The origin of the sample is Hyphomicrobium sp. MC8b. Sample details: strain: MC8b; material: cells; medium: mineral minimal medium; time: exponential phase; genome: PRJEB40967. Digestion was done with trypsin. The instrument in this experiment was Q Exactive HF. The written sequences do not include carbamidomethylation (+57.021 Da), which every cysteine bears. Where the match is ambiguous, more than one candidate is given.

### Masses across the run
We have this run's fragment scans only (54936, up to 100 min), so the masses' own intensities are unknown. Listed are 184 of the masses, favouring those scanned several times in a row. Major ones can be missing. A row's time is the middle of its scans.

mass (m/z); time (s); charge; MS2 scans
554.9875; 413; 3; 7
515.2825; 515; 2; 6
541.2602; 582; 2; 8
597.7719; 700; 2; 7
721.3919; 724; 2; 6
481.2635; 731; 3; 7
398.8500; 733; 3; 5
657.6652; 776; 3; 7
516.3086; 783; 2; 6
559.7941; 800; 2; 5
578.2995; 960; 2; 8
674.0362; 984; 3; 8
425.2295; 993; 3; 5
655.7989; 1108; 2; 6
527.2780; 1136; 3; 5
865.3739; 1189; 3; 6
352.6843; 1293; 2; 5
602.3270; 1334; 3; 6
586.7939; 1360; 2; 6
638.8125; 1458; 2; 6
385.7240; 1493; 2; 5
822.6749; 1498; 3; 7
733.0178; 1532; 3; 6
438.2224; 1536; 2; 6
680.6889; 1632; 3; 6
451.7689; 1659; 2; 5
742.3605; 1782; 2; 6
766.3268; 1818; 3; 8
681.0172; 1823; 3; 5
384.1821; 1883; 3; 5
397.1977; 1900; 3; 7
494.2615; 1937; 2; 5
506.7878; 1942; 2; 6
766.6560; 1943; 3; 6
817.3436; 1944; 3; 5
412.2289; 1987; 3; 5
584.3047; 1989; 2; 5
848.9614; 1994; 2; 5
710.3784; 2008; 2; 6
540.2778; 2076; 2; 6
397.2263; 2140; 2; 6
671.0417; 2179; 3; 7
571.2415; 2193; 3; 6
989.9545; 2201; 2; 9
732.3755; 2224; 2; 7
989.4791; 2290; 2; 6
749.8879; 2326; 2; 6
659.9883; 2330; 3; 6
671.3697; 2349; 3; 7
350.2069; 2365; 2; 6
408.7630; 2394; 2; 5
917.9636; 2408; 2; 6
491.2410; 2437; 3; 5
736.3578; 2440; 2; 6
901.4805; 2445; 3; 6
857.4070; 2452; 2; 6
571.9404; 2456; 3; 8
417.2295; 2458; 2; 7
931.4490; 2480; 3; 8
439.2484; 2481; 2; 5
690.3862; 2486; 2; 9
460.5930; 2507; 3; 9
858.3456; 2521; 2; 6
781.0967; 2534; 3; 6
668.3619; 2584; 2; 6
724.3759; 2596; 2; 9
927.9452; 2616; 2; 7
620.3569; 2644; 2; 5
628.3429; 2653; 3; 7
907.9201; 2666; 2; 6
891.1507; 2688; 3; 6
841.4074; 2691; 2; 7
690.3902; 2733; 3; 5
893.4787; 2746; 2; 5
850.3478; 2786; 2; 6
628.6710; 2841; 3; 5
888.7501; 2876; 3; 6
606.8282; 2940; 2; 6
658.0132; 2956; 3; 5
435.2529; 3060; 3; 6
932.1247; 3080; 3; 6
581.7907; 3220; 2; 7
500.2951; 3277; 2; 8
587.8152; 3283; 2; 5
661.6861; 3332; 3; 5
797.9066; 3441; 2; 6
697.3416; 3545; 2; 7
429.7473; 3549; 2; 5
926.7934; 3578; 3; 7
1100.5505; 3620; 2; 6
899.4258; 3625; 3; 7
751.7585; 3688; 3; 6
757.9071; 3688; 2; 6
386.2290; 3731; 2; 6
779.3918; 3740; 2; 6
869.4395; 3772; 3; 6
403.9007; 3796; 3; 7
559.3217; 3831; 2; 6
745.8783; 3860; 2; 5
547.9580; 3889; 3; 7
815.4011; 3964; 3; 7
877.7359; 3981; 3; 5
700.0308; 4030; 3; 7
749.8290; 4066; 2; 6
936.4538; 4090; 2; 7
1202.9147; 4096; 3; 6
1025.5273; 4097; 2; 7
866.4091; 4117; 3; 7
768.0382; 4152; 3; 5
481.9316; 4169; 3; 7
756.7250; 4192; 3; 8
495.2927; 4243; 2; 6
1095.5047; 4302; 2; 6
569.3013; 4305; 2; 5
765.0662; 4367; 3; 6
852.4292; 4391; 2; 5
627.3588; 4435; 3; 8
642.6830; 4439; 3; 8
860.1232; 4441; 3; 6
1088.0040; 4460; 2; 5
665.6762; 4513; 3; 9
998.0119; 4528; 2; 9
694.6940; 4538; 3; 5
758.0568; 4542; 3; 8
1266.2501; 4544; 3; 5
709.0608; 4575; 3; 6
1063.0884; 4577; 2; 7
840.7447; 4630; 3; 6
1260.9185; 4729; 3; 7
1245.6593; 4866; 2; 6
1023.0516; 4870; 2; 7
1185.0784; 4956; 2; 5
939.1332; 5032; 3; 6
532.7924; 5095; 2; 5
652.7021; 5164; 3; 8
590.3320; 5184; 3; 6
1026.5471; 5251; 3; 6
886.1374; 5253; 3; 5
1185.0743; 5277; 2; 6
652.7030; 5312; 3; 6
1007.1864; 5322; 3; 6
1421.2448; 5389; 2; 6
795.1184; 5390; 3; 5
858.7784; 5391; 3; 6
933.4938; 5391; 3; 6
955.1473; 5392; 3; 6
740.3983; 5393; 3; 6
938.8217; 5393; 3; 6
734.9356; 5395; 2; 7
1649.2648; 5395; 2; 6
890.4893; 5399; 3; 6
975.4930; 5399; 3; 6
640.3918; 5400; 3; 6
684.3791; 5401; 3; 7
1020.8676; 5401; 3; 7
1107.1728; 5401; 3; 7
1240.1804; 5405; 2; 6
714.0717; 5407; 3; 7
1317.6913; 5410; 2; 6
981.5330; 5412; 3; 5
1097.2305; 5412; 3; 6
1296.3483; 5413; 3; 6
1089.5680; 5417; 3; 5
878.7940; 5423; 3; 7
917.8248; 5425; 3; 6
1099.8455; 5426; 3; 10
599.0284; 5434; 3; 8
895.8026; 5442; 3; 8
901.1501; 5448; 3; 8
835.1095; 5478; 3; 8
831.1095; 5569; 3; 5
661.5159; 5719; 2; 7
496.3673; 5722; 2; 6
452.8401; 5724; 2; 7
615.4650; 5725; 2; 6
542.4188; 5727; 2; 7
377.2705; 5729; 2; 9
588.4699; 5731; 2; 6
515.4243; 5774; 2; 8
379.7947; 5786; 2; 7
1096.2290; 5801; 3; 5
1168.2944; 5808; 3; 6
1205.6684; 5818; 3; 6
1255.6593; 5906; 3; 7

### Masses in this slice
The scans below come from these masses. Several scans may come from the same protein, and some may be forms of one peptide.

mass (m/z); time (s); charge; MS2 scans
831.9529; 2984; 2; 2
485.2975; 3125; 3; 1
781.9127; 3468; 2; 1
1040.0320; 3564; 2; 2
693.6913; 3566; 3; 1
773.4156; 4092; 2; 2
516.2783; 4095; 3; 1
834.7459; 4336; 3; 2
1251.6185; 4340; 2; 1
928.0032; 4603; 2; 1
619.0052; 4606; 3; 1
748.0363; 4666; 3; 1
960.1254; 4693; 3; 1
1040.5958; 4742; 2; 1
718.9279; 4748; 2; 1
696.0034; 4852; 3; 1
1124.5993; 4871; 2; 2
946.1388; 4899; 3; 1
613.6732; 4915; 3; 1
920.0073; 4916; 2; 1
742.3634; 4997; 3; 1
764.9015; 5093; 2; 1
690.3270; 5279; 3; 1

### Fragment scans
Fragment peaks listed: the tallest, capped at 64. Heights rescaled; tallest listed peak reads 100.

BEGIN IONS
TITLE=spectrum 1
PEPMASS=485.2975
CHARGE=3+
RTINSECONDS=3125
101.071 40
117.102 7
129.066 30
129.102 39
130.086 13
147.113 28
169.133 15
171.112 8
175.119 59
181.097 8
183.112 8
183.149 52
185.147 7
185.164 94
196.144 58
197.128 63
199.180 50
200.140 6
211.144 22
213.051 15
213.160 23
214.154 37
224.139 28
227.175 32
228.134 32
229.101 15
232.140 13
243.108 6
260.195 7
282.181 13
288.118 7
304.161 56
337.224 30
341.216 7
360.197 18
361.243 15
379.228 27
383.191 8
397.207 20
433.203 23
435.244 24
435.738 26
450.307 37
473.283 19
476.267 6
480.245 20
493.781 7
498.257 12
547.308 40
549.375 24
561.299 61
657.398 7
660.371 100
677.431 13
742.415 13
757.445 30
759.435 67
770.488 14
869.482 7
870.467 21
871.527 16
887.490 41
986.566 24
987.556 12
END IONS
Fragment matches:
y1	175.12
y2	304.16
y3	433.20
y4	561.30
y5	660.37
y6	759.44
y7	887.49
y8	986.57
y8^2	493.78
y6-NH3	742.42
y7-H2O	869.48
y7-NH3	870.47
y7-H2O^2	435.24
y7-NH3^2	435.74
b2-H2O	224.14
b3-H2O	337.22
b4-H2O	450.31
b5-H2O	549.38
b6-H2O	677.43
a1	101.07
a2	214.15
int. LV-CO	185.16
int. II-CO	199.18
int. VQ-CO	200.14
int. LV	213.16
int. II	227.18
int. VQ	228.13
int. LVQ	341.22
Possible peptides:
1) QIILVQVVKEER | secure
Protein: Ribonuclease E (rne, N0B2L6, Hyphomicrobium denitrificans)

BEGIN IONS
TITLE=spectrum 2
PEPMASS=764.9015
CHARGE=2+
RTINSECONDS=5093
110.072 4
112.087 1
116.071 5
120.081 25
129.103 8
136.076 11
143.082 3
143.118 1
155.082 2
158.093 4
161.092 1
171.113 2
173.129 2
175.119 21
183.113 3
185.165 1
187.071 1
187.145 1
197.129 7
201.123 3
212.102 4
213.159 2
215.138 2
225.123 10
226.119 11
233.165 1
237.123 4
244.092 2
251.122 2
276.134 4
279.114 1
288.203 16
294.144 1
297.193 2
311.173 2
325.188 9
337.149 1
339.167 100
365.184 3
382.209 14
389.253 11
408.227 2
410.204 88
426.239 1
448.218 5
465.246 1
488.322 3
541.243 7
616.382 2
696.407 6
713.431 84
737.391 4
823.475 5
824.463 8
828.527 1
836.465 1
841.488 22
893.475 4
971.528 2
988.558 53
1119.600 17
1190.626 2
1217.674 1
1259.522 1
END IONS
Fragment matches:
y1	175.12
y2	288.20
y3	389.25
y4	488.32
y5	616.38
y6	713.43
y7	841.49
y8	988.56
y9	1119.60
y10	1190.63
b2	225.12
b3	339.17
b4	410.20
b5	541.24
y1-NH3	158.09
y6-NH3	696.41
y7-H2O	823.48
y7-NH3	824.46
y8-NH3	971.53
a2	197.13
a3	311.17
a4	382.21
int. VT-CO	173.13
int. VT-H2O	183.11
int. TL-CO	187.15
int. VT	201.12
int. TL	215.14
int. QP	226.12
int. MF-CO	251.12
int. FQ	276.13
int. MF	279.11
int. PQV	325.19
imm R-NH3	112.09
imm F	120.08
Possible peptides:
1) [Gln->pyro-Glu]-QLNAMFQPQVTLR | secure
Protein: Ribonuclease E (rne, N0B2L6, Hyphomicrobium denitrificans)

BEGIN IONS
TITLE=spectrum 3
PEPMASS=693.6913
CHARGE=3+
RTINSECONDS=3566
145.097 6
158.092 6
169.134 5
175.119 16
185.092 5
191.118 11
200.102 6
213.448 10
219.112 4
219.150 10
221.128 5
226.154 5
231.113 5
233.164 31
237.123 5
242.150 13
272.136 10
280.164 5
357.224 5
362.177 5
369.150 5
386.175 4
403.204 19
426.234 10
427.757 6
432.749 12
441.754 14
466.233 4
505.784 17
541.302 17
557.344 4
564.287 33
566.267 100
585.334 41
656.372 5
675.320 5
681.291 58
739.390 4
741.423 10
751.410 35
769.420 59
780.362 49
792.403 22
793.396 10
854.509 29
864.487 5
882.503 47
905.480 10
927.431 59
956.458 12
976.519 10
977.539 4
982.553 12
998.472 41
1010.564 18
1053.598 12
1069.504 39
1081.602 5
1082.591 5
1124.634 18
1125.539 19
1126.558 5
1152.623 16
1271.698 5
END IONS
Fragment matches:
y1	175.12
y4	403.20
y5	566.27
y6	681.29
y7	780.36
y8	927.43
y9	998.47
y10	1069.50
b3	357.22
b5	585.33
b7	769.42
b8	882.50
b8^2	441.75
b9	1010.56
b9^2	505.78
b10	1081.60
b10^2	541.30
y1-NH3	158.09
y2-NH3	272.14
y4-NH3	386.18
b7-H2O	751.41
b8-H2O	864.49
b8-H2O^2	432.75
a7	741.42
a8	854.51
a10	1053.60
int. PS	185.09
int. AF-CO	191.12
int. QA	200.10
int. AF	219.11
int. LQ	242.15
int. PSLQ	426.23
Possible peptides:
1) VTRVEPSLQAAFVDYGGNR | secure
Protein: Ribonuclease E (rne, N0B2L6, Hyphomicrobium denitrificans)

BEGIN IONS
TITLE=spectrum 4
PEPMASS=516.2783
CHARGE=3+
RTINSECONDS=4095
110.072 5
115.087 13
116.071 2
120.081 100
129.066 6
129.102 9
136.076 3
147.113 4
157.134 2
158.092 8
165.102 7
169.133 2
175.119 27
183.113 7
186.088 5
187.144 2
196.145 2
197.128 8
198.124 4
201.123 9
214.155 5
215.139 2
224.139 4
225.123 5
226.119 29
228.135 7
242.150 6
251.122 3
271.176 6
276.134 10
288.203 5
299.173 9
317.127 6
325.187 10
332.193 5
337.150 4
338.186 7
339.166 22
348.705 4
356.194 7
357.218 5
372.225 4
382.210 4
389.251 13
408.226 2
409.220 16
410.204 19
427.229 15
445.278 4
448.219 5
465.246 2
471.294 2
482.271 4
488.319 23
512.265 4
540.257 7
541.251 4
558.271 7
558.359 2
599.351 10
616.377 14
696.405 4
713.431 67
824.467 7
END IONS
Fragment matches:
y1	175.12
y2	288.20
y3	389.25
y4	488.32
y5	616.38
y6	713.43
y6^2	357.22
b2	242.15
b3	356.19
b4	427.23
b5	558.27
y1-NH3	158.09
y2-NH3	271.18
y3-NH3	372.23
y4-NH3	471.29
y5-NH3	599.35
y6-NH3	696.41
y6-NH3^2	348.71
y7-NH3	824.47
b2-H2O	224.14
b2-NH3	225.12
b3-H2O	338.19
b3-NH3	339.17
b4-H2O	409.22
b4-NH3	410.20
b5-H2O	540.26
a2	214.16
int. VT-H2O	183.11
int. NA	186.09
int. TL-CO	187.14
int. TL-H2O	197.13
int. QP-CO	198.12
int. VT	201.12
int. TL	215.14
int. QP	226.12
int. LN	228.14
int. FQ	276.13
int. LNA	299.17
int. NAM	317.13
int. PQV	325.19
imm F	120.08
Possible peptides:
1) QLNAMFQPQVTLR with an M+1 precursor | secure
Protein: Ribonuclease E (rne, N0B2L6, Hyphomicrobium denitrificans)

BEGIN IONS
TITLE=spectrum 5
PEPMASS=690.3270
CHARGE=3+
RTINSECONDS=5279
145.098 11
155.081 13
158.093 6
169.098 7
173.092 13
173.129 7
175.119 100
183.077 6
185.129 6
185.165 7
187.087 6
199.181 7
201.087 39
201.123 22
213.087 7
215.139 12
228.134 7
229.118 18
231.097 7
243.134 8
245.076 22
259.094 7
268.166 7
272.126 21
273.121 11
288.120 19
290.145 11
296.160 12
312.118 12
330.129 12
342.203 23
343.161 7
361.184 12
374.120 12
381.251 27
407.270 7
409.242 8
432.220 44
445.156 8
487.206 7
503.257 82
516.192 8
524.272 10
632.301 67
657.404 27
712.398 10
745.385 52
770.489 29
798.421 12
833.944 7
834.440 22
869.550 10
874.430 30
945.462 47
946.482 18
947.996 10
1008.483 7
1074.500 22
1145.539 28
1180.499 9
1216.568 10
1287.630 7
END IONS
Fragment matches:
y1	175.12
y2	290.15
y3	361.18
y4	432.22
y5	503.26
y6	632.30
y7	745.39
y8	874.43
y9	945.46
y10	1074.50
y11	1145.54
y12	1216.57
y13	1287.63
b2	183.08
b3	296.16
b4	409.24
b5	524.27
y1-NH3	158.09
y2-NH3	273.12
a2	155.08
a3	268.17
a4	381.25
int. EA-CO	173.09
int. AL	185.13
int. EA	201.09
int. LD-CO	201.12
int. EL-CO	215.14
int. LD	229.12
int. EE-CO	231.10
int. EL	243.13
int. DE	245.08
int. EE	259.09
int. EAA	272.13
int. EEA-H2O	312.12
int. EEA	330.13
int. LLD	342.20
int. EAAA	343.16
int. DEE	374.12
int. DEEA	445.16
int. LDEE	487.21
Possible peptides:
1) [Gln->pyro-Glu]-QALLDEEAAAEAELEAAADR | secure
Protein: Ribonuclease E (rne, N0B2L6, Hyphomicrobium denitrificans)

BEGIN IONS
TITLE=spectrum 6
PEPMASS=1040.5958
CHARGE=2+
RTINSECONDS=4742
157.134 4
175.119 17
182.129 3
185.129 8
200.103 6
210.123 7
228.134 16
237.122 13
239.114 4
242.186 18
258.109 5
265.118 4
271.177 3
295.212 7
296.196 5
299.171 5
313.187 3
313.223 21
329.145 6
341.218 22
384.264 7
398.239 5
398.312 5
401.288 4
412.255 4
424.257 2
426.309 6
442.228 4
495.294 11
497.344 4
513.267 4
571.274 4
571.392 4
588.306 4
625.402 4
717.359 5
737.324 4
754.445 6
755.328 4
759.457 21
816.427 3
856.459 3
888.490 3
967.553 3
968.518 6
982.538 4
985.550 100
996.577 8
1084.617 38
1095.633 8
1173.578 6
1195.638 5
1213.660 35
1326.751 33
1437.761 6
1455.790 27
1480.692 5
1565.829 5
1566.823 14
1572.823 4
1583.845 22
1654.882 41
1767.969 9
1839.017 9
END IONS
Fragment matches:
y1	175.12
y3	401.29
y5	571.39
y7	759.46
y8	888.49
y9	985.55
y10	1084.62
y11	1213.66
y12	1326.75
y13	1455.79
y14	1583.85
y15	1654.88
y16	1767.97
y17	1839.02
b2	242.19
b3	313.22
b4	426.31
b5	497.34
b6	625.40
b7	754.45
b9	996.58
b10	1095.63
b15	1566.82
y2-NH3	271.18
y3-NH3	384.26
y9-NH3	968.52
y11-H2O	1195.64
y13-H2O	1437.76
y14-H2O	1565.83
b3-H2O	295.21
b3-NH3	296.20
a4	398.31
int. AI-CO	157.13
int. AI	185.13
int. AQ	200.10
int. QE	258.11
int. IAQ	313.19
int. AQE	329.15
int. IAQE	442.23
Possible peptides:
1) LKAIAQELEVPEGMGLIIR | secure
Protein: Ribonuclease E (rne, N0B2L6, Hyphomicrobium denitrificans)

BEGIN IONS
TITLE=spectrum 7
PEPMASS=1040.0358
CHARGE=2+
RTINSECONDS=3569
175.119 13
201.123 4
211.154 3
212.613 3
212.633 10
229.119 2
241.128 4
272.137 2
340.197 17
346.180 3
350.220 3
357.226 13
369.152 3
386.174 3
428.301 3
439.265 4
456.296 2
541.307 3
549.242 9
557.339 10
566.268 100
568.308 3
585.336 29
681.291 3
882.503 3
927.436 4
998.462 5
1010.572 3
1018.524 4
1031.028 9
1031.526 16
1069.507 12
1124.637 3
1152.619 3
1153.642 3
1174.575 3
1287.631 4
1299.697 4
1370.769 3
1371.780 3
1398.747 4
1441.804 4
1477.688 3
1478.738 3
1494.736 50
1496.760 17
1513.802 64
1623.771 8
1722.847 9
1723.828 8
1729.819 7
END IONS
Same neutral mass as scan 3, in a different charge state and at about the same time. Recurring here: scan 3's b9, b10^2, y1, y5, y6, y8, y9 and y10.
Fragment matches:
y1	175.12
y3	346.18
y5	566.27
y6	681.29
y8	927.44
y9	998.46
y10	1069.51
y14	1494.74
y15	1623.77
y16	1722.85
b2	201.12
b3	357.23
b4	456.30
b5	585.34
b8	882.50
b9	1010.57
b10^2	541.31
b11	1152.62
b12	1299.70
b13	1398.75
b14	1513.80
y2-NH3	272.14
y4-NH3	386.17
y5-NH3	549.24
y14-NH3	1477.69
b3-NH3	340.20
b4-NH3	439.27
b5-NH3	568.31
b14-NH3	1496.76
a4	428.30
a5	557.34
a11	1124.64
precursor-H2O^2	1031.03
precursor-NH3^2	1031.53
int. VE	229.12
Possible peptides:
1) VTRVEPSLQAAFVDYGGNR | secure
Protein: Ribonuclease E (rne, N0B2L6, Hyphomicrobium denitrificans)

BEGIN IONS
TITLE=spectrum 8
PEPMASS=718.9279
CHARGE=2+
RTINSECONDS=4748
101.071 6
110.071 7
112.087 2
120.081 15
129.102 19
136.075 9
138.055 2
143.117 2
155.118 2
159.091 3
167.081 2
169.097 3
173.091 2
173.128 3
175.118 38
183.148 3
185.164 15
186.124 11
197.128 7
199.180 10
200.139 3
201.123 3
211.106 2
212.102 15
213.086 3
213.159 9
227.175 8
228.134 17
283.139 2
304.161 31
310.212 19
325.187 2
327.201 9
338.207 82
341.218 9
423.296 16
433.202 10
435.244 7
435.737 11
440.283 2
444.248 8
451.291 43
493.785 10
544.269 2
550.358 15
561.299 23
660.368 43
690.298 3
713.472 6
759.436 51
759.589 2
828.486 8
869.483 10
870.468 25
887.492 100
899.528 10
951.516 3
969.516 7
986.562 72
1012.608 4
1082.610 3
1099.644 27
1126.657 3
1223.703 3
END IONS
Compared with scan 1, the neutral mass is about 17.03 Da lighter. Recurring here: that scan's y2, y3, y4, y5, y6, y7, y8 and y8^2.
Fragment matches:
y1	175.12
y2	304.16
y3	433.20
y4	561.30
y5	660.37
y6	759.44
y7	887.49
y7^2	444.25
y8	986.56
y8^2	493.79
y9	1099.64
b3	338.21
b4	451.29
b5	550.36
y4-NH3	544.27
y7-H2O	869.48
y7-NH3	870.47
y7-H2O^2	435.24
y7-NH3^2	435.74
y9-NH3	1082.61
a2	197.13
a3	310.21
a4	423.30
int. LV-CO	185.16
int. II-CO	199.18
int. VQ-CO	200.14
int. LV	213.16
int. II	227.18
int. VQ	228.13
int. VQV	327.20
int. LVQ	341.22
int. LVQV	440.28
imm Q	101.07
imm R-NH3	112.09
Possible peptides:
1) [Gln->pyro-Glu]-QIILVQVVKEER | secure
Protein: Ribonuclease E (rne, N0B2L6, Hyphomicrobium denitrificans)

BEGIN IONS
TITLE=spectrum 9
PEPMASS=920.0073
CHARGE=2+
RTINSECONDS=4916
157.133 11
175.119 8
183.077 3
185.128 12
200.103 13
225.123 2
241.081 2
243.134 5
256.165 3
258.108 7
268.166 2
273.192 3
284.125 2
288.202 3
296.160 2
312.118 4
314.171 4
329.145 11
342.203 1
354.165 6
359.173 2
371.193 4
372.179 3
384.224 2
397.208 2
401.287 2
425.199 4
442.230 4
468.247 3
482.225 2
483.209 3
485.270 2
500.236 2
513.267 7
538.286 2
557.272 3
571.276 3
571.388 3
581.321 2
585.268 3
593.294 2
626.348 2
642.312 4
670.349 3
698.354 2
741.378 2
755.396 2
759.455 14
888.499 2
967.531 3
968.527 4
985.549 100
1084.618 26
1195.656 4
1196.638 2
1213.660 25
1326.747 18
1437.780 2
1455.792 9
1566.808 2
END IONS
Against scan 6, this peptide measures about 241.18 Da lighter. Shared peaks include scan 6's y5, y7, y8, y9, y10, y11, y12 and y13. Moved by the same mass: that scan's b4 to 185.13 (b2 here), b5 to 256.17 (b3 here), b6 to 384.22 (b4 here), b7 to 513.27 (b5 here), b9 to 755.40 (b7 here).
Fragment matches:
y1	175.12
y2	288.20
y3	401.29
y5	571.39
y7	759.46
y8	888.50
y9	985.55
y10	1084.62
y11	1213.66
y12	1326.75
y13	1455.79
b2	185.13
b3	256.17
b4	384.22
b5	513.27
b6	626.35
b7	755.40
y9-H2O	967.53
y9-NH3	968.53
y11-H2O	1195.66
y11-NH3	1196.64
y13-H2O	1437.78
y14-NH3	1566.81
a2	157.13
a5	485.27
int. AQ	200.10
int. EL-H2O	225.12
int. EL	243.13
int. QE	258.11
int. PEG	284.13
int. AQE	329.15
int. LEV	342.20
int. ELE-H2O	354.17
int. GMGL	359.17
int. QEL	371.19
int. ELE	372.18
int. IAQE	442.23
int. QELE	500.24
int. PEGMGL	585.27
Possible peptides:
1) AIAQELEVPEGMGLIIR | secure
Protein: Ribonuclease E (rne, N0B2L6, Hyphomicrobium denitrificans)

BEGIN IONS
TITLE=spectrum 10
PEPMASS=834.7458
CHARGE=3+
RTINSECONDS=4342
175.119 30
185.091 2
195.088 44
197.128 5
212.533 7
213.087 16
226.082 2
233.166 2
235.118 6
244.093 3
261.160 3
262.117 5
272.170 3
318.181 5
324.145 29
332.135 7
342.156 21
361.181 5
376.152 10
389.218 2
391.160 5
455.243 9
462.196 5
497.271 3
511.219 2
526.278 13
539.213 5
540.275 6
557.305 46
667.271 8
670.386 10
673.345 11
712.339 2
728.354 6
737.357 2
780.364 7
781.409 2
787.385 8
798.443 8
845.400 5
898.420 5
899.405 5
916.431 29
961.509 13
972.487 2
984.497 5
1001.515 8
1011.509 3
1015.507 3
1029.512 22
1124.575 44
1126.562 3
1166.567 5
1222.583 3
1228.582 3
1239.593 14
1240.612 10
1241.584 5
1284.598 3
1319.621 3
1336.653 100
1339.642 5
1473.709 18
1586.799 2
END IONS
Fragment matches:
y1	175.12
y3	361.18
y5	557.31
y6	670.39
y7	798.44
y8	961.51
y9	1124.58
y10	1239.59
y11	1336.65
y12	1473.71
y12^2	737.36
y13	1586.80
b2	195.09
b3	342.16
b4	455.24
b5	526.28
b6	673.35
b7	787.39
b8	916.43
b9	1029.51
b10	1166.57
y5-NH3	540.28
y7-NH3	781.41
y10-NH3	1222.58
y11-NH3	1319.62
y12-H2O^2	728.35
b3-H2O	324.15
b8-H2O	898.42
b8-NH3	899.41
b9-H2O	1011.51
a9	1001.52
int. PD-CO	185.09
int. PV	197.13
int. PD	213.09
int. NE-H2O	226.08
int. FL-CO	233.17
int. HP	235.12
int. NE	244.09
int. FL	261.16
int. FN	262.12
int. GFL	318.18
int. PDY	376.15
int. GFLA	389.22
int. FNE	391.16
int. AFNE	462.20
int. PDYY	539.21
int. PDYYQ	667.27
Possible peptides:
1) HGFLAFNEIHPDYYQIPVADR | secure
Protein: a variant or close relative of Ribonuclease E (rne, N0B2L6, Hyphomicrobium denitrificans)

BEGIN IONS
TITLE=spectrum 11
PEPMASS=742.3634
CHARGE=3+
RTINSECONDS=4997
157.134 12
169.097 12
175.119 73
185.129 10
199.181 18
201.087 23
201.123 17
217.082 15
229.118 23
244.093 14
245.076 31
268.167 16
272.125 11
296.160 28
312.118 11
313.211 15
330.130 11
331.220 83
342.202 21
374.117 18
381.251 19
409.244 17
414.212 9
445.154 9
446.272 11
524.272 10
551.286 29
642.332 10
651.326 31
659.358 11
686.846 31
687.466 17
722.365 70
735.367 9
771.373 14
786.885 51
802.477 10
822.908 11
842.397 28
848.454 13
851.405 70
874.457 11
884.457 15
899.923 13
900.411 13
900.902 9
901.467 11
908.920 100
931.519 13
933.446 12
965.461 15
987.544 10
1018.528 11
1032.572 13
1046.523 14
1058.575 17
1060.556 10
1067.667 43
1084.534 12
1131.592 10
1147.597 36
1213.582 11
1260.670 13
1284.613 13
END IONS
Relative to scan 5, this peptide measures about 156.11 Da heavier. Shared peaks include that scan's b3, b4, b5 and y1. Shifted by that mass: scan 5's y5 to 659.36 (y6 here).
Fragment matches:
y1	175.12
y2	331.22
y6	659.36
y10^2	551.29
y12^2	651.33
y13^2	686.85
y14^2	722.37
y15^2	786.89
y16^2	851.41
y17^2	908.92
y18^2	965.46
b3	296.16
b4	409.24
b5	524.27
y2-H2O	313.21
y6-NH3	642.33
y7-NH3	771.37
y8-NH3	884.46
y10-NH3	1084.53
y11-NH3	1213.58
y12-NH3	1284.61
y16-H2O^2	842.40
y17-NH3^2	900.41
a3	268.17
a4	381.25
int. AL-CO	157.13
int. AL	185.13
int. EA	201.09
int. LD-CO	201.12
int. DE-CO	217.08
int. LD	229.12
int. DE	245.08
int. EAA	272.13
int. EEA-H2O	312.12
int. EEA	330.13
int. LLD	342.20
int. DEE	374.12
int. AADR	414.21
int. DEEA	445.15
Possible peptides:
1) [Gln->pyro-Glu]-QALLDEEAAAEAELEAAADRR | secure
Protein: Ribonuclease E (rne, N0B2L6, Hyphomicrobium denitrificans)

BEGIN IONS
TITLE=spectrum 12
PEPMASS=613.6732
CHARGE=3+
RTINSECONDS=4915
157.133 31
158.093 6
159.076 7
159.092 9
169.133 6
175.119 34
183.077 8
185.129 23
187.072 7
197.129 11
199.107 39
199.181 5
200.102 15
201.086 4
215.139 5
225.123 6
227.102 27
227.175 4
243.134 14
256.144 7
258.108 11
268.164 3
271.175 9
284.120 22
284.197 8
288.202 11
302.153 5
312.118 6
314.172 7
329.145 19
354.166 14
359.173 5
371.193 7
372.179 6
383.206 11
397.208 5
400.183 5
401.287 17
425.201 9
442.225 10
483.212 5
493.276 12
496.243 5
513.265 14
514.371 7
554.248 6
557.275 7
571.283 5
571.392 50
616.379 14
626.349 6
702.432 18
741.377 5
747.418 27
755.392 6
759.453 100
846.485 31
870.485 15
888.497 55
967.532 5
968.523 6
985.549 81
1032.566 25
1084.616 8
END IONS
Same neutral mass as scan 9, at another charge and at about the same time. Shared peaks include scan 9's y1, y2, y3, y5, y7, y8, y9 and y10.
Fragment matches:
y1	175.12
y2	288.20
y3	401.29
y4	514.37
y5	571.39
y6	702.43
y7	759.45
y8	888.50
y9	985.55
y9^2	493.28
y10	1084.62
b2	185.13
b5	513.27
b6	626.35
b7	755.39
y1-NH3	158.09
y2-NH3	271.18
y8-H2O	870.49
y9-H2O	967.53
y9-NH3	968.52
b5-NH3	496.24
a2	157.13
int. EG-CO	159.08
int. VP-CO	169.13
int. EG	187.07
int. VP	197.13
int. PE-CO	199.11
int. LI-CO	199.18
int. AQ	200.10
int. EL-CO	215.14
int. EL-H2O	225.12
int. PE	227.10
int. LI	227.18
int. EL	243.13
int. QE	258.11
int. GLI	284.20
int. MGL	302.15
int. AQE	329.15
int. ELE-H2O	354.17
int. GMGL	359.17
int. QEL	371.19
int. ELE	372.18
Possible peptides:
1) AIAQELEVPEGMGLIIR | secure
Protein: Ribonuclease E (rne, N0B2L6, Hyphomicrobium denitrificans)

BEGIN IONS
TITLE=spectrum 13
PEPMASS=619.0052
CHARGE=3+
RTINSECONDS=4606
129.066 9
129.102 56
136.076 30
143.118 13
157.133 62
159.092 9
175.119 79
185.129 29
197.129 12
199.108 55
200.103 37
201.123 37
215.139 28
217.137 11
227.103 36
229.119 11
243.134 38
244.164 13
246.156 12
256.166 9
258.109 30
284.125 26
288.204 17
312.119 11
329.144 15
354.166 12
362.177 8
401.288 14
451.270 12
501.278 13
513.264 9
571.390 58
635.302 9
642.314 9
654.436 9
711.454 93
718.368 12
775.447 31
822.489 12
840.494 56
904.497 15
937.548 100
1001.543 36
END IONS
Relative to scan 9, this peptide measures about 15.99 Da heavier. The peaks in common include that scan's b2, b3, b5, y1, y2, y3 and y5. Shifted by that mass: scan 9's y7 to 775.45, y8 to 904.50, y9 to 1001.54.
Fragment matches:
y1	175.12
y2	288.20
y3	401.29
y5	571.39
y7	775.45
y8	904.50
y9	1001.54
y9^2	501.28
b2	185.13
b3	256.17
b5	513.26
y7-CH4SO	711.45
y8-CH4SO	840.49
y9-CH4SO	937.55
a2	157.13
int. PEG	284.13
int. AQE	329.14
Possible peptides:
1) AIAQELEVPEGM[Oxidation]GLIIR | secure
Protein: Ribonuclease E (rne, N0B2L6, Hyphomicrobium denitrificans)

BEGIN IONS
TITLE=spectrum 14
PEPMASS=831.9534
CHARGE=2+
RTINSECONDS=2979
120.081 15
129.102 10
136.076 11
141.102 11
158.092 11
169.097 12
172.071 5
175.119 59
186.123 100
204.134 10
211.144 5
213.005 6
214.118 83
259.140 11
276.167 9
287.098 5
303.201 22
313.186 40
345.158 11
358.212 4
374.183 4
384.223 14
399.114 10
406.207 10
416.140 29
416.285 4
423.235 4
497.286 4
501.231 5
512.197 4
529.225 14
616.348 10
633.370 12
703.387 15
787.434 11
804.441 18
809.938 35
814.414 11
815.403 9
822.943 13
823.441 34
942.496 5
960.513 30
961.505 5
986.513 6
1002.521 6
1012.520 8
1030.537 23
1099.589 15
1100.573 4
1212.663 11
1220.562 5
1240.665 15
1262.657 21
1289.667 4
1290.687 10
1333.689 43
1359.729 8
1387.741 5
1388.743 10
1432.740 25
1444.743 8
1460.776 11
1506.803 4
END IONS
Fragment matches:
y1	175.12
y2	276.17
y3	423.24
y5	633.37
y8	960.51
b2	214.12
b3	313.19
b4	384.22
b6	703.39
b9	1030.54
b11	1240.67
b12	1387.74
y1-NH3	158.09
y2-NH3	259.14
y3-NH3	406.21
y5-NH3	616.35
y8-H2O	942.50
y9-NH3	1099.59
y10-NH3	1262.66
y11-NH3	1333.69
b7-H2O	814.41
b7-NH3	815.40
b9-H2O	1012.52
a2	186.12
precursor-H2O^2	822.94
precursor-NH3^2	823.44
int. PL	211.14
int. PLF	358.21
imm F	120.08
imm Y	136.08
Possible peptides:
1) NVVAYREPTPLFTR | secure
Protein: Ribonuclease E (rne, N0B2L6, Hyphomicrobium denitrificans)

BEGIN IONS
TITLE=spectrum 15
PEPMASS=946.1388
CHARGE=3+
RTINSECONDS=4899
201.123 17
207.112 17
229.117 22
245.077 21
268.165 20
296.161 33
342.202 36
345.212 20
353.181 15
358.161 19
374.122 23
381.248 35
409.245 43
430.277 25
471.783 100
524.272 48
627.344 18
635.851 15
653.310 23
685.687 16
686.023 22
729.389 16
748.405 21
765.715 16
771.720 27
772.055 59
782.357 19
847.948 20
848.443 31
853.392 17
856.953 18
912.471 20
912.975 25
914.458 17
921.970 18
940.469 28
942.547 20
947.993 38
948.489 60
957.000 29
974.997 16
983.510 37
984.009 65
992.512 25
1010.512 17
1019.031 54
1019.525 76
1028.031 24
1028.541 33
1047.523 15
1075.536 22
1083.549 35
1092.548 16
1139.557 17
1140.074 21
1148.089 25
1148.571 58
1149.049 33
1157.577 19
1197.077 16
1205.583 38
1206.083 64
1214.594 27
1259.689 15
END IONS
Compared with scan 11, this peptide measures about 611.33 Da heavier. Recurring here: scan 11's b3, b4 and b5. Shifted by that mass, divided by the ion's charge: scan 11's y2 to 942.55 (y8 here), y10^2 to 856.95 (y16^2 here), y12^2 to 957.00 (y18^2 here), y13^2 to 992.51 (y19^2 here), y14^2 to 1028.03 (y20^2 here).
Fragment matches:
y4	430.28
y8	942.55
y8^2	471.78
y12^2	635.85
y16^2	856.95
y18^2	957.00
y19^2	992.51
y20^2	1028.03
y21^2	1092.55
y23^2	1214.59
b3	296.16
b4	409.25
b5	524.27
b6	653.31
b7	782.36
b8	853.39
b22^2	1139.56
y12-NH3^2	627.34
y14-NH3^2	748.41
y16-H2O^2	847.95
y16-NH3^2	848.44
y17-H2O^2	912.47
y17-NH3^2	912.98
y18-H2O^2	947.99
y18-NH3^2	948.49
y19-H2O^2	983.51
y19-NH3^2	984.01
y20-H2O^2	1019.03
y20-NH3^2	1019.53
y21-H2O^2	1083.55
y22-NH3^2	1148.57
y23-H2O^2	1205.58
y23-NH3^2	1206.08
a3	268.17
a4	381.25
precursor-NH3^3	940.47
int. LD-CO	201.12
int. LD	229.12
int. DE	245.08
int. LLD	342.20
int. LDE	358.16
int. DEE	374.12
y20^2 M+1	1028.54
Possible peptides:
1) [Gln->pyro-Glu]-QALLDEEAAAEAELEAAADRRAEALAR | probable
Protein: Ribonuclease E (rne, N0B2L6, Hyphomicrobium denitrificans)

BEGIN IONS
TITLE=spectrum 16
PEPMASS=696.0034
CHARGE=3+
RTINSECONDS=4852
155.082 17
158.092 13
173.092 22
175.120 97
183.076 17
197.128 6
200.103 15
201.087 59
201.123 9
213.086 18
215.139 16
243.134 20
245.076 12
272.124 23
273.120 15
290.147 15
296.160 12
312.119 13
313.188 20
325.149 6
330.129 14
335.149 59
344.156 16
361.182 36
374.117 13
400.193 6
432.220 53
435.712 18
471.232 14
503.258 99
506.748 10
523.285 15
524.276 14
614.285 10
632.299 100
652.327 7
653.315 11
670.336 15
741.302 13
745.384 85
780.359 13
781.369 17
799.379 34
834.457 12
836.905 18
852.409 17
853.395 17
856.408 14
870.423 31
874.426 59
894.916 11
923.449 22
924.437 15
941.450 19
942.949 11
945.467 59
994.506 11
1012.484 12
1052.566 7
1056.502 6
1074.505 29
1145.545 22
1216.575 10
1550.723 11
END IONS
Compared with scan 5, this peptide measures about 17.03 Da heavier. Recurring here: scan 5's y5, y6, y7, y8, y9, y10, y11 and y12. Shifted by that mass: scan 5's b2 to 200.10, b3 to 313.19.
Fragment matches:
y1	175.12
y2	290.15
y3	361.18
y4	432.22
y5	503.26
y6	632.30
y7	745.38
y8	874.43
y9	945.47
y10	1074.51
y11	1145.55
y12	1216.58
b2	200.10
b3	313.19
b6	670.34
b7	799.38
b8	870.42
b9	941.45
b10	1012.48
y1-NH3	158.09
y2-NH3	273.12
y3-NH3	344.16
y6-H2O	614.29
y8-H2O	856.41
y10-H2O	1056.50
b2-NH3	183.08
b3-NH3	296.16
b5-H2O	523.29
b5-NH3	524.28
b6-H2O	652.33
b6-NH3	653.32
b7-H2O	781.37
b8-H2O	852.41
b8-NH3	853.40
b9-H2O	923.45
b9-NH3	924.44
int. EA-CO	173.09
int. EA	201.09
int. EL-CO	215.14
int. EL	243.13
int. DE	245.08
int. EAA	272.12
int. EEA-H2O	312.12
int. EEA	330.13
int. DEE	374.12
Possible peptides:
1) QALLDEEAAAEAELEAAADR | secure
Protein: Ribonuclease E (rne, N0B2L6, Hyphomicrobium denitrificans)

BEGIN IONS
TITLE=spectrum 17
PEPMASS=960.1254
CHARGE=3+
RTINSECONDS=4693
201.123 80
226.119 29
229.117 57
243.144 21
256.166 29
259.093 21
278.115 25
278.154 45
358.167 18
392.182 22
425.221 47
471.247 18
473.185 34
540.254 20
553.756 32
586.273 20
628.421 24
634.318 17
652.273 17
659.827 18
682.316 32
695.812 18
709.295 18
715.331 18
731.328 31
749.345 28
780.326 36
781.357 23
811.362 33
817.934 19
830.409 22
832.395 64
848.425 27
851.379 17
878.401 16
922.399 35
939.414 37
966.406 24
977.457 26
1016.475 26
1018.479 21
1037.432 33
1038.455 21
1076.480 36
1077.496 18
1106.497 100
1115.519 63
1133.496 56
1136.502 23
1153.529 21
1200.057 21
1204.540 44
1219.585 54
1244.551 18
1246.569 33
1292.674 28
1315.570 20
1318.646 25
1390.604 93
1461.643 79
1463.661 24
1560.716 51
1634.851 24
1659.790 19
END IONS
Fragment matches:
y2	278.15
y3	425.22
y4	540.25
y6	682.32
y7	811.36
y8	939.41
y9	1076.48
y10	1133.50
y11	1204.54
y13	1390.60
y13^2	695.81
y14	1461.64
y14^2	731.33
y15	1560.72
y16	1659.79
y16^2	830.41
b2	229.12
b3	392.18
b5	634.32
b6	749.35
b7	848.43
b8	977.46
b9	1106.50
b9^2	553.76
b10	1219.59
b11	1318.65
b11^2	659.83
y8-NH3	922.40
y12-H2O	1315.57
a2	201.12
int. NK	243.14
int. EE	259.09
int. YN	278.12
int. VEEI	471.25
int. DVEE	473.19
Possible peptides:
1) DLYNKDVEEIVVAGEAGHQEAADFMK | secure
Protein: Ribonuclease E (rne, N0B2L6, Hyphomicrobium denitrificans)

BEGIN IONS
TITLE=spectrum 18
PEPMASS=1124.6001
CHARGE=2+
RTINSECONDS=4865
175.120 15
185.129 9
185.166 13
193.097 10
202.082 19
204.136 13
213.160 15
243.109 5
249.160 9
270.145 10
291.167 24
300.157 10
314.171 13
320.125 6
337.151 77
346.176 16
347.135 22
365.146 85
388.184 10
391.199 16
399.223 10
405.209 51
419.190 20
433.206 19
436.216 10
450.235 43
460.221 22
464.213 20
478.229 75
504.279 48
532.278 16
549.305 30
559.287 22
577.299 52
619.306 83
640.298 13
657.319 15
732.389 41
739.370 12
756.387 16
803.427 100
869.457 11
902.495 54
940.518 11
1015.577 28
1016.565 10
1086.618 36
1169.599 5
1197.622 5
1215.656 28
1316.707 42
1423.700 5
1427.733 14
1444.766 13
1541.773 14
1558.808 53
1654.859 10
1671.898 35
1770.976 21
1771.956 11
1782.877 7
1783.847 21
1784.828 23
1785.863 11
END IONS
Fragment matches:
y2	204.14
y3	291.17
y4	405.21
y5	504.28
y6	619.31
y7	732.39
y8	803.43
y9	902.50
y10	1015.58
y11	1086.62
y12	1215.66
y13	1316.71
y14	1444.77
y15	1558.81
y16	1671.90
y17	1770.98
b3	202.08
b4	365.15
b5	478.23
b6	577.30
y4-NH3	388.18
y15-NH3	1541.77
y16-NH3	1654.86
b4-H2O	347.14
b5-H2O	460.22
b6-H2O	559.29
a4	337.15
a5	450.24
a6	549.31
int. AL	185.13
int. IV-CO	185.17
int. IV	213.16
int. NQ	243.11
int. AID	300.16
int. EAL	314.17
int. GGYI	391.20
int. VAID	399.22
Possible peptides:
1) SGGYIVINQTEALVAIDVNSGK | secure
Protein: Ribonuclease E (rne, N0B2L6, Hyphomicrobium denitrificans)

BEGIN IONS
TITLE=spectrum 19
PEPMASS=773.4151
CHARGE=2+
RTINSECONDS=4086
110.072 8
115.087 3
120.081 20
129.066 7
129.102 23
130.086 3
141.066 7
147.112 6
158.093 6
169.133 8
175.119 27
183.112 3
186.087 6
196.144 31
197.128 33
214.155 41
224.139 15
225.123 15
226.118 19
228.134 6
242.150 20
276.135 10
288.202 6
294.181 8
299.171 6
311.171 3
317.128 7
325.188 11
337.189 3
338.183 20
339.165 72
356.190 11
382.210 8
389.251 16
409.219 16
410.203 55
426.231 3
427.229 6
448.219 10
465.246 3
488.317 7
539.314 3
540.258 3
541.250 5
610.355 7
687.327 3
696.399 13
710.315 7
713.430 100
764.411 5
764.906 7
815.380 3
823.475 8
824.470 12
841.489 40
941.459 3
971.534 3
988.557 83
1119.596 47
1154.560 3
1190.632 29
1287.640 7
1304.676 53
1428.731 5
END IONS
Relative to scan 2, the neutral mass is about 17.03 Da heavier. The peaks in common include that scan's y2, y3, y4, y6, y7, y8, y9 and y10. Moved by the same mass: scan 2's b2 to 242.15, b3 to 356.19, b4 to 427.23.
Fragment matches:
y1	175.12
y2	288.20
y3	389.25
y4	488.32
y6	713.43
y7	841.49
y8	988.56
y9	1119.60
y10	1190.63
y11	1304.68
b2	242.15
b3	356.19
b4	427.23
y1-NH3	158.09
y6-NH3	696.40
y7-H2O	823.48
y8-NH3	971.53
y11-NH3	1287.64
b2-H2O	224.14
b2-NH3	225.12
b3-H2O	338.18
b3-NH3	339.17
b4-H2O	409.22
b4-NH3	410.20
b5-H2O	540.26
b6-H2O	687.33
b7-H2O	815.38
a2	214.16
precursor-H2O^2	764.41
precursor-NH3^2	764.91
int. NA	186.09
int. QP	226.12
int. LN	228.13
int. FQ	276.14
int. LNA	299.17
int. NAM	317.13
int. PQV	325.19
int. PQVT	426.23
int. PQVTL	539.31
imm F	120.08
Possible peptides:
1) QLNAMFQPQVTLR | secure
Protein: Ribonuclease E (rne, N0B2L6, Hyphomicrobium denitrificans)

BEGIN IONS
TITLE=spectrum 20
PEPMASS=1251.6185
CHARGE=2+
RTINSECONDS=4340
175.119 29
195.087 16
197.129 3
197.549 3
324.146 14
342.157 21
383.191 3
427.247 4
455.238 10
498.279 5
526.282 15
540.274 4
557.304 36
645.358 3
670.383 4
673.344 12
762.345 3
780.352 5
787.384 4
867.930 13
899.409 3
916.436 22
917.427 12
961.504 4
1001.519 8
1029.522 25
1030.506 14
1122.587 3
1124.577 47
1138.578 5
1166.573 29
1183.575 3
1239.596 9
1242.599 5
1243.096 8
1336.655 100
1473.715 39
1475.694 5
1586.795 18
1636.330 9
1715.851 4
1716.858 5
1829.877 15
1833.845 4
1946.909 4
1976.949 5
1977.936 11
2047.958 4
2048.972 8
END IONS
Same neutral mass as scan 10, in a different charge state and at about the same time. Shared peaks include that scan's y5, y6, y8, y9, y10, y11, y12 and y13.
Fragment matches:
y1	175.12
y5	557.30
y6	670.38
y8	961.50
y9	1124.58
y10	1239.60
y11	1336.66
y12	1473.72
y13	1586.80
y14	1715.85
y15	1829.88
y16	1976.95
y17	2047.96
b2	195.09
b3	342.16
b4	455.24
b5	526.28
b6	673.34
b7	787.38
b8	916.44
b9	1029.52
b10	1166.57
y5-NH3	540.27
b3-H2O	324.15
b8-NH3	899.41
b13-H2O^2	762.35
a4	427.25
a5	498.28
a9	1001.52
a10	1138.58
precursor-H2O^2	1242.60
precursor-NH3^2	1243.10
int. PV	197.13
int. PVAD	383.19
int. PDYYQI	780.35
y14 M+1	1716.86
y16 M+1	1977.94
y17 M+1	2048.97
Possible peptides:
1) HGFLAFNEIHPDYYQIPVADR | secure
Protein: a variant or close relative of Ribonuclease E (rne, N0B2L6, Hyphomicrobium denitrificans)

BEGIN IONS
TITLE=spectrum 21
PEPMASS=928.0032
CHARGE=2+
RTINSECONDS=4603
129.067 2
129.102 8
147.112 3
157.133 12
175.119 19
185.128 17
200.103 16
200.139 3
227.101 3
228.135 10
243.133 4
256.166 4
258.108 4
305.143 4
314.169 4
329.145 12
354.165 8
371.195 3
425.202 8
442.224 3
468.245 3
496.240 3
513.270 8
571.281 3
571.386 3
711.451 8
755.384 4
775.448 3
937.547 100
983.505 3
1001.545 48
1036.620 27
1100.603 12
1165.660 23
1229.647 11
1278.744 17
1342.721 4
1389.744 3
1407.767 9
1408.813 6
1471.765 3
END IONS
Same neutral mass as scan 13, at another charge and at about the same time. Recurring here: scan 13's b2, b3, b5, y1, y5, y7 and y9.
Fragment matches:
y1	175.12
y5	571.39
y7	775.45
y9	1001.55
y10	1100.60
y11	1229.65
y12	1342.72
y13	1471.77
b2	185.13
b3	256.17
b5	513.27
b7	755.38
y7-CH4SO	711.45
y9-CH4SO	937.55
y12-CH4SO	1278.74
b5-NH3	496.24
a2	157.13
int. AQE	329.15
int. IAQE	442.22
Possible peptides:
1) AIAQELEVPEGM[Oxidation]GLIIR | secure
Protein: Ribonuclease E (rne, N0B2L6, Hyphomicrobium denitrificans)

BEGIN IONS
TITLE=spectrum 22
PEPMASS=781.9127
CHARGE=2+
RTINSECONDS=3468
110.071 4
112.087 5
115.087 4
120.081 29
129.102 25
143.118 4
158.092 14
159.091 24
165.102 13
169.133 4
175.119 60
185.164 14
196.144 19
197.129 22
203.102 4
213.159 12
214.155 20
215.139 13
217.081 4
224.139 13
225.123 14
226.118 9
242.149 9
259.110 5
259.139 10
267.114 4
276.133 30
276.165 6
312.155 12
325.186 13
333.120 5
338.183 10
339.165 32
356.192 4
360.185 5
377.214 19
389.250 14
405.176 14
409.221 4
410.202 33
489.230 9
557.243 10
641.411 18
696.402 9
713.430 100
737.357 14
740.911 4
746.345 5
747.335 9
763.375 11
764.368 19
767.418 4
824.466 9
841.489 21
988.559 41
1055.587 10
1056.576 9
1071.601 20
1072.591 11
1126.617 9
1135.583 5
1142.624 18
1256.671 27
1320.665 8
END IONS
Fragment matches:
y1	175.12
y3	389.25
y6	713.43
y7	841.49
y8	988.56
y9	1135.58
y11	1320.67
b2	242.15
b3	356.19
y1-NH3	158.09
y6-NH3	696.40
y7-NH3	824.47
y10-CH4SO	1142.62
y11-CH4SO	1256.67
b2-H2O	224.14
b2-NH3	225.12
b3-H2O	338.18
b3-NH3	339.17
b4-H2O	409.22
b4-NH3	410.20
b5-NH3	557.24
a2	214.16
int. TL-H2O	197.13
int. TL	215.14
int. QP	226.12
int. FQ	276.13
int. PQV	325.19
int. NAM[Oxidation]	333.12
imm R-NH3	112.09
imm F	120.08
Possible peptides:
1) QLNAM[Oxidation]FQPQVTLR with an M+1 precursor | secure
Protein: Ribonuclease E (rne, N0B2L6, Hyphomicrobium denitrificans)

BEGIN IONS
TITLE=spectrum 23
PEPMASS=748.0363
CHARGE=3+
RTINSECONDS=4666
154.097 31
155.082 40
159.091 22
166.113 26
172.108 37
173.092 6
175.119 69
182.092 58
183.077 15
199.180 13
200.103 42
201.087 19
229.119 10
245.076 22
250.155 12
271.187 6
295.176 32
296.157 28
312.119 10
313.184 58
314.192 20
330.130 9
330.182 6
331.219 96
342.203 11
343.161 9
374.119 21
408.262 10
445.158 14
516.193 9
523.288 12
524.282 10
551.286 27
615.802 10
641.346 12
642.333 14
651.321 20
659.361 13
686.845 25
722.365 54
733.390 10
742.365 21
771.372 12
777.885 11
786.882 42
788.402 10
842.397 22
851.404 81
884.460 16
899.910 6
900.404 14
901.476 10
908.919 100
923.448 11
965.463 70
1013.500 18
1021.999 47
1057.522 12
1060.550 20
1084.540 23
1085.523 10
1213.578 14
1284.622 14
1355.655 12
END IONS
Compared with scan 11, this peptide measures about 17.02 Da heavier. The peaks in common include scan 11's y10^2, y12^2, y13^2, y14^2, y15^2, y16^2, y17^2 and y18^2. Moved by the same mass: scan 11's b3 to 313.18.
Fragment matches:
y1	175.12
y2	331.22
y2^2	166.11
y6	659.36
y6^2	330.18
y7	788.40
y8	901.48
y10^2	551.29
y11^2	615.80
y12^2	651.32
y13^2	686.85
y14^2	722.37
y15^2	786.88
y16^2	851.40
y17^2	908.92
y18^2	965.46
y19^2	1022.00
y20^2	1057.52
b2	200.10
b3	313.18
y2-NH3	314.19
y6-H2O	641.35
y6-NH3	642.33
y7-NH3	771.37
y8-NH3	884.46
y9-NH3	1013.50
y10-NH3	1084.54
y11-NH3	1213.58
y12-NH3	1284.62
y13-NH3	1355.66
y15-H2O^2	777.89
y16-H2O^2	842.40
y17-H2O^2	899.91
y17-NH3^2	900.40
b2-H2O	182.09
b2-NH3	183.08
b3-H2O	295.18
b3-NH3	296.16
b4-H2O	408.26
b5-H2O	523.29
b9-H2O	923.45
a2	172.11
precursor-NH3^3	742.37
int. EA-CO	173.09
int. EA	201.09
int. LD	229.12
int. DE	245.08
int. EEA-H2O	312.12
int. EEA	330.13
int. LLD	342.20
int. EAAA	343.16
int. DEE	374.12
int. DEEA	445.16
Possible peptides:
1) QALLDEEAAAEAELEAAADRR | secure
Protein: Ribonuclease E (rne, N0B2L6, Hyphomicrobium denitrificans)

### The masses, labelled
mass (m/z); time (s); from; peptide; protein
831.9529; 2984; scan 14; NVVAYREPTPLFTR; rne
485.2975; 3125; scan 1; QIILVQVVKEER; rne
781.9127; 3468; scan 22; QLNAM[Oxidation]FQPQVTLR with an M+1 precursor; rne
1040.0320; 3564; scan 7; VTRVEPSLQAAFVDYGGNR; rne
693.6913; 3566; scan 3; VTRVEPSLQAAFVDYGGNR; rne
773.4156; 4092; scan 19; QLNAMFQPQVTLR; rne
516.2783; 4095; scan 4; QLNAMFQPQVTLR with an M+1 precursor; rne
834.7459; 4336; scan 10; HGFLAFNEIHPDYYQIPVADR; a variant or close relative of rne
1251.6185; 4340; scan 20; HGFLAFNEIHPDYYQIPVADR; a variant or close relative of rne
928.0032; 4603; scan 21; AIAQELEVPEGM[Oxidation]GLIIR; rne
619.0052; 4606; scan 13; AIAQELEVPEGM[Oxidation]GLIIR; rne
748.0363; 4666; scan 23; QALLDEEAAAEAELEAAADRR; rne
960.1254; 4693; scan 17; DLYNKDVEEIVVAGEAGHQEAADFMK; rne
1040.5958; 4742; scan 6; LKAIAQELEVPEGMGLIIR; rne
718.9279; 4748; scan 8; [Gln->pyro-Glu]-QIILVQVVKEER; rne
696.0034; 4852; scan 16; QALLDEEAAAEAELEAAADR; rne
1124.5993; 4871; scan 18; SGGYIVINQTEALVAIDVNSGK; rne
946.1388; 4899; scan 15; [Gln->pyro-Glu]-QALLDEEAAAEAELEAAADRRAEALAR; rne
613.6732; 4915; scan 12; AIAQELEVPEGMGLIIR; rne
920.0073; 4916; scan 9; AIAQELEVPEGMGLIIR; rne
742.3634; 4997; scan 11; [Gln->pyro-Glu]-QALLDEEAAAEAELEAAADRR; rne
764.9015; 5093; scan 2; [Gln->pyro-Glu]-QLNAMFQPQVTLR; rne
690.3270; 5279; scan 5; [Gln->pyro-Glu]-QALLDEEAAAEAELEAAADR; rne

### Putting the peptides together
- Scans 1, 2, 3, 4, 5, 6, 7, 8, 9, 10, 11, 12, 13, 14, 15, 16, 17, 18, 19, 20, 21, 22 and 23: 12 peptides of Ribonuclease E (rne, N0B2L6, Hyphomicrobium denitrificans) or of its close relatives.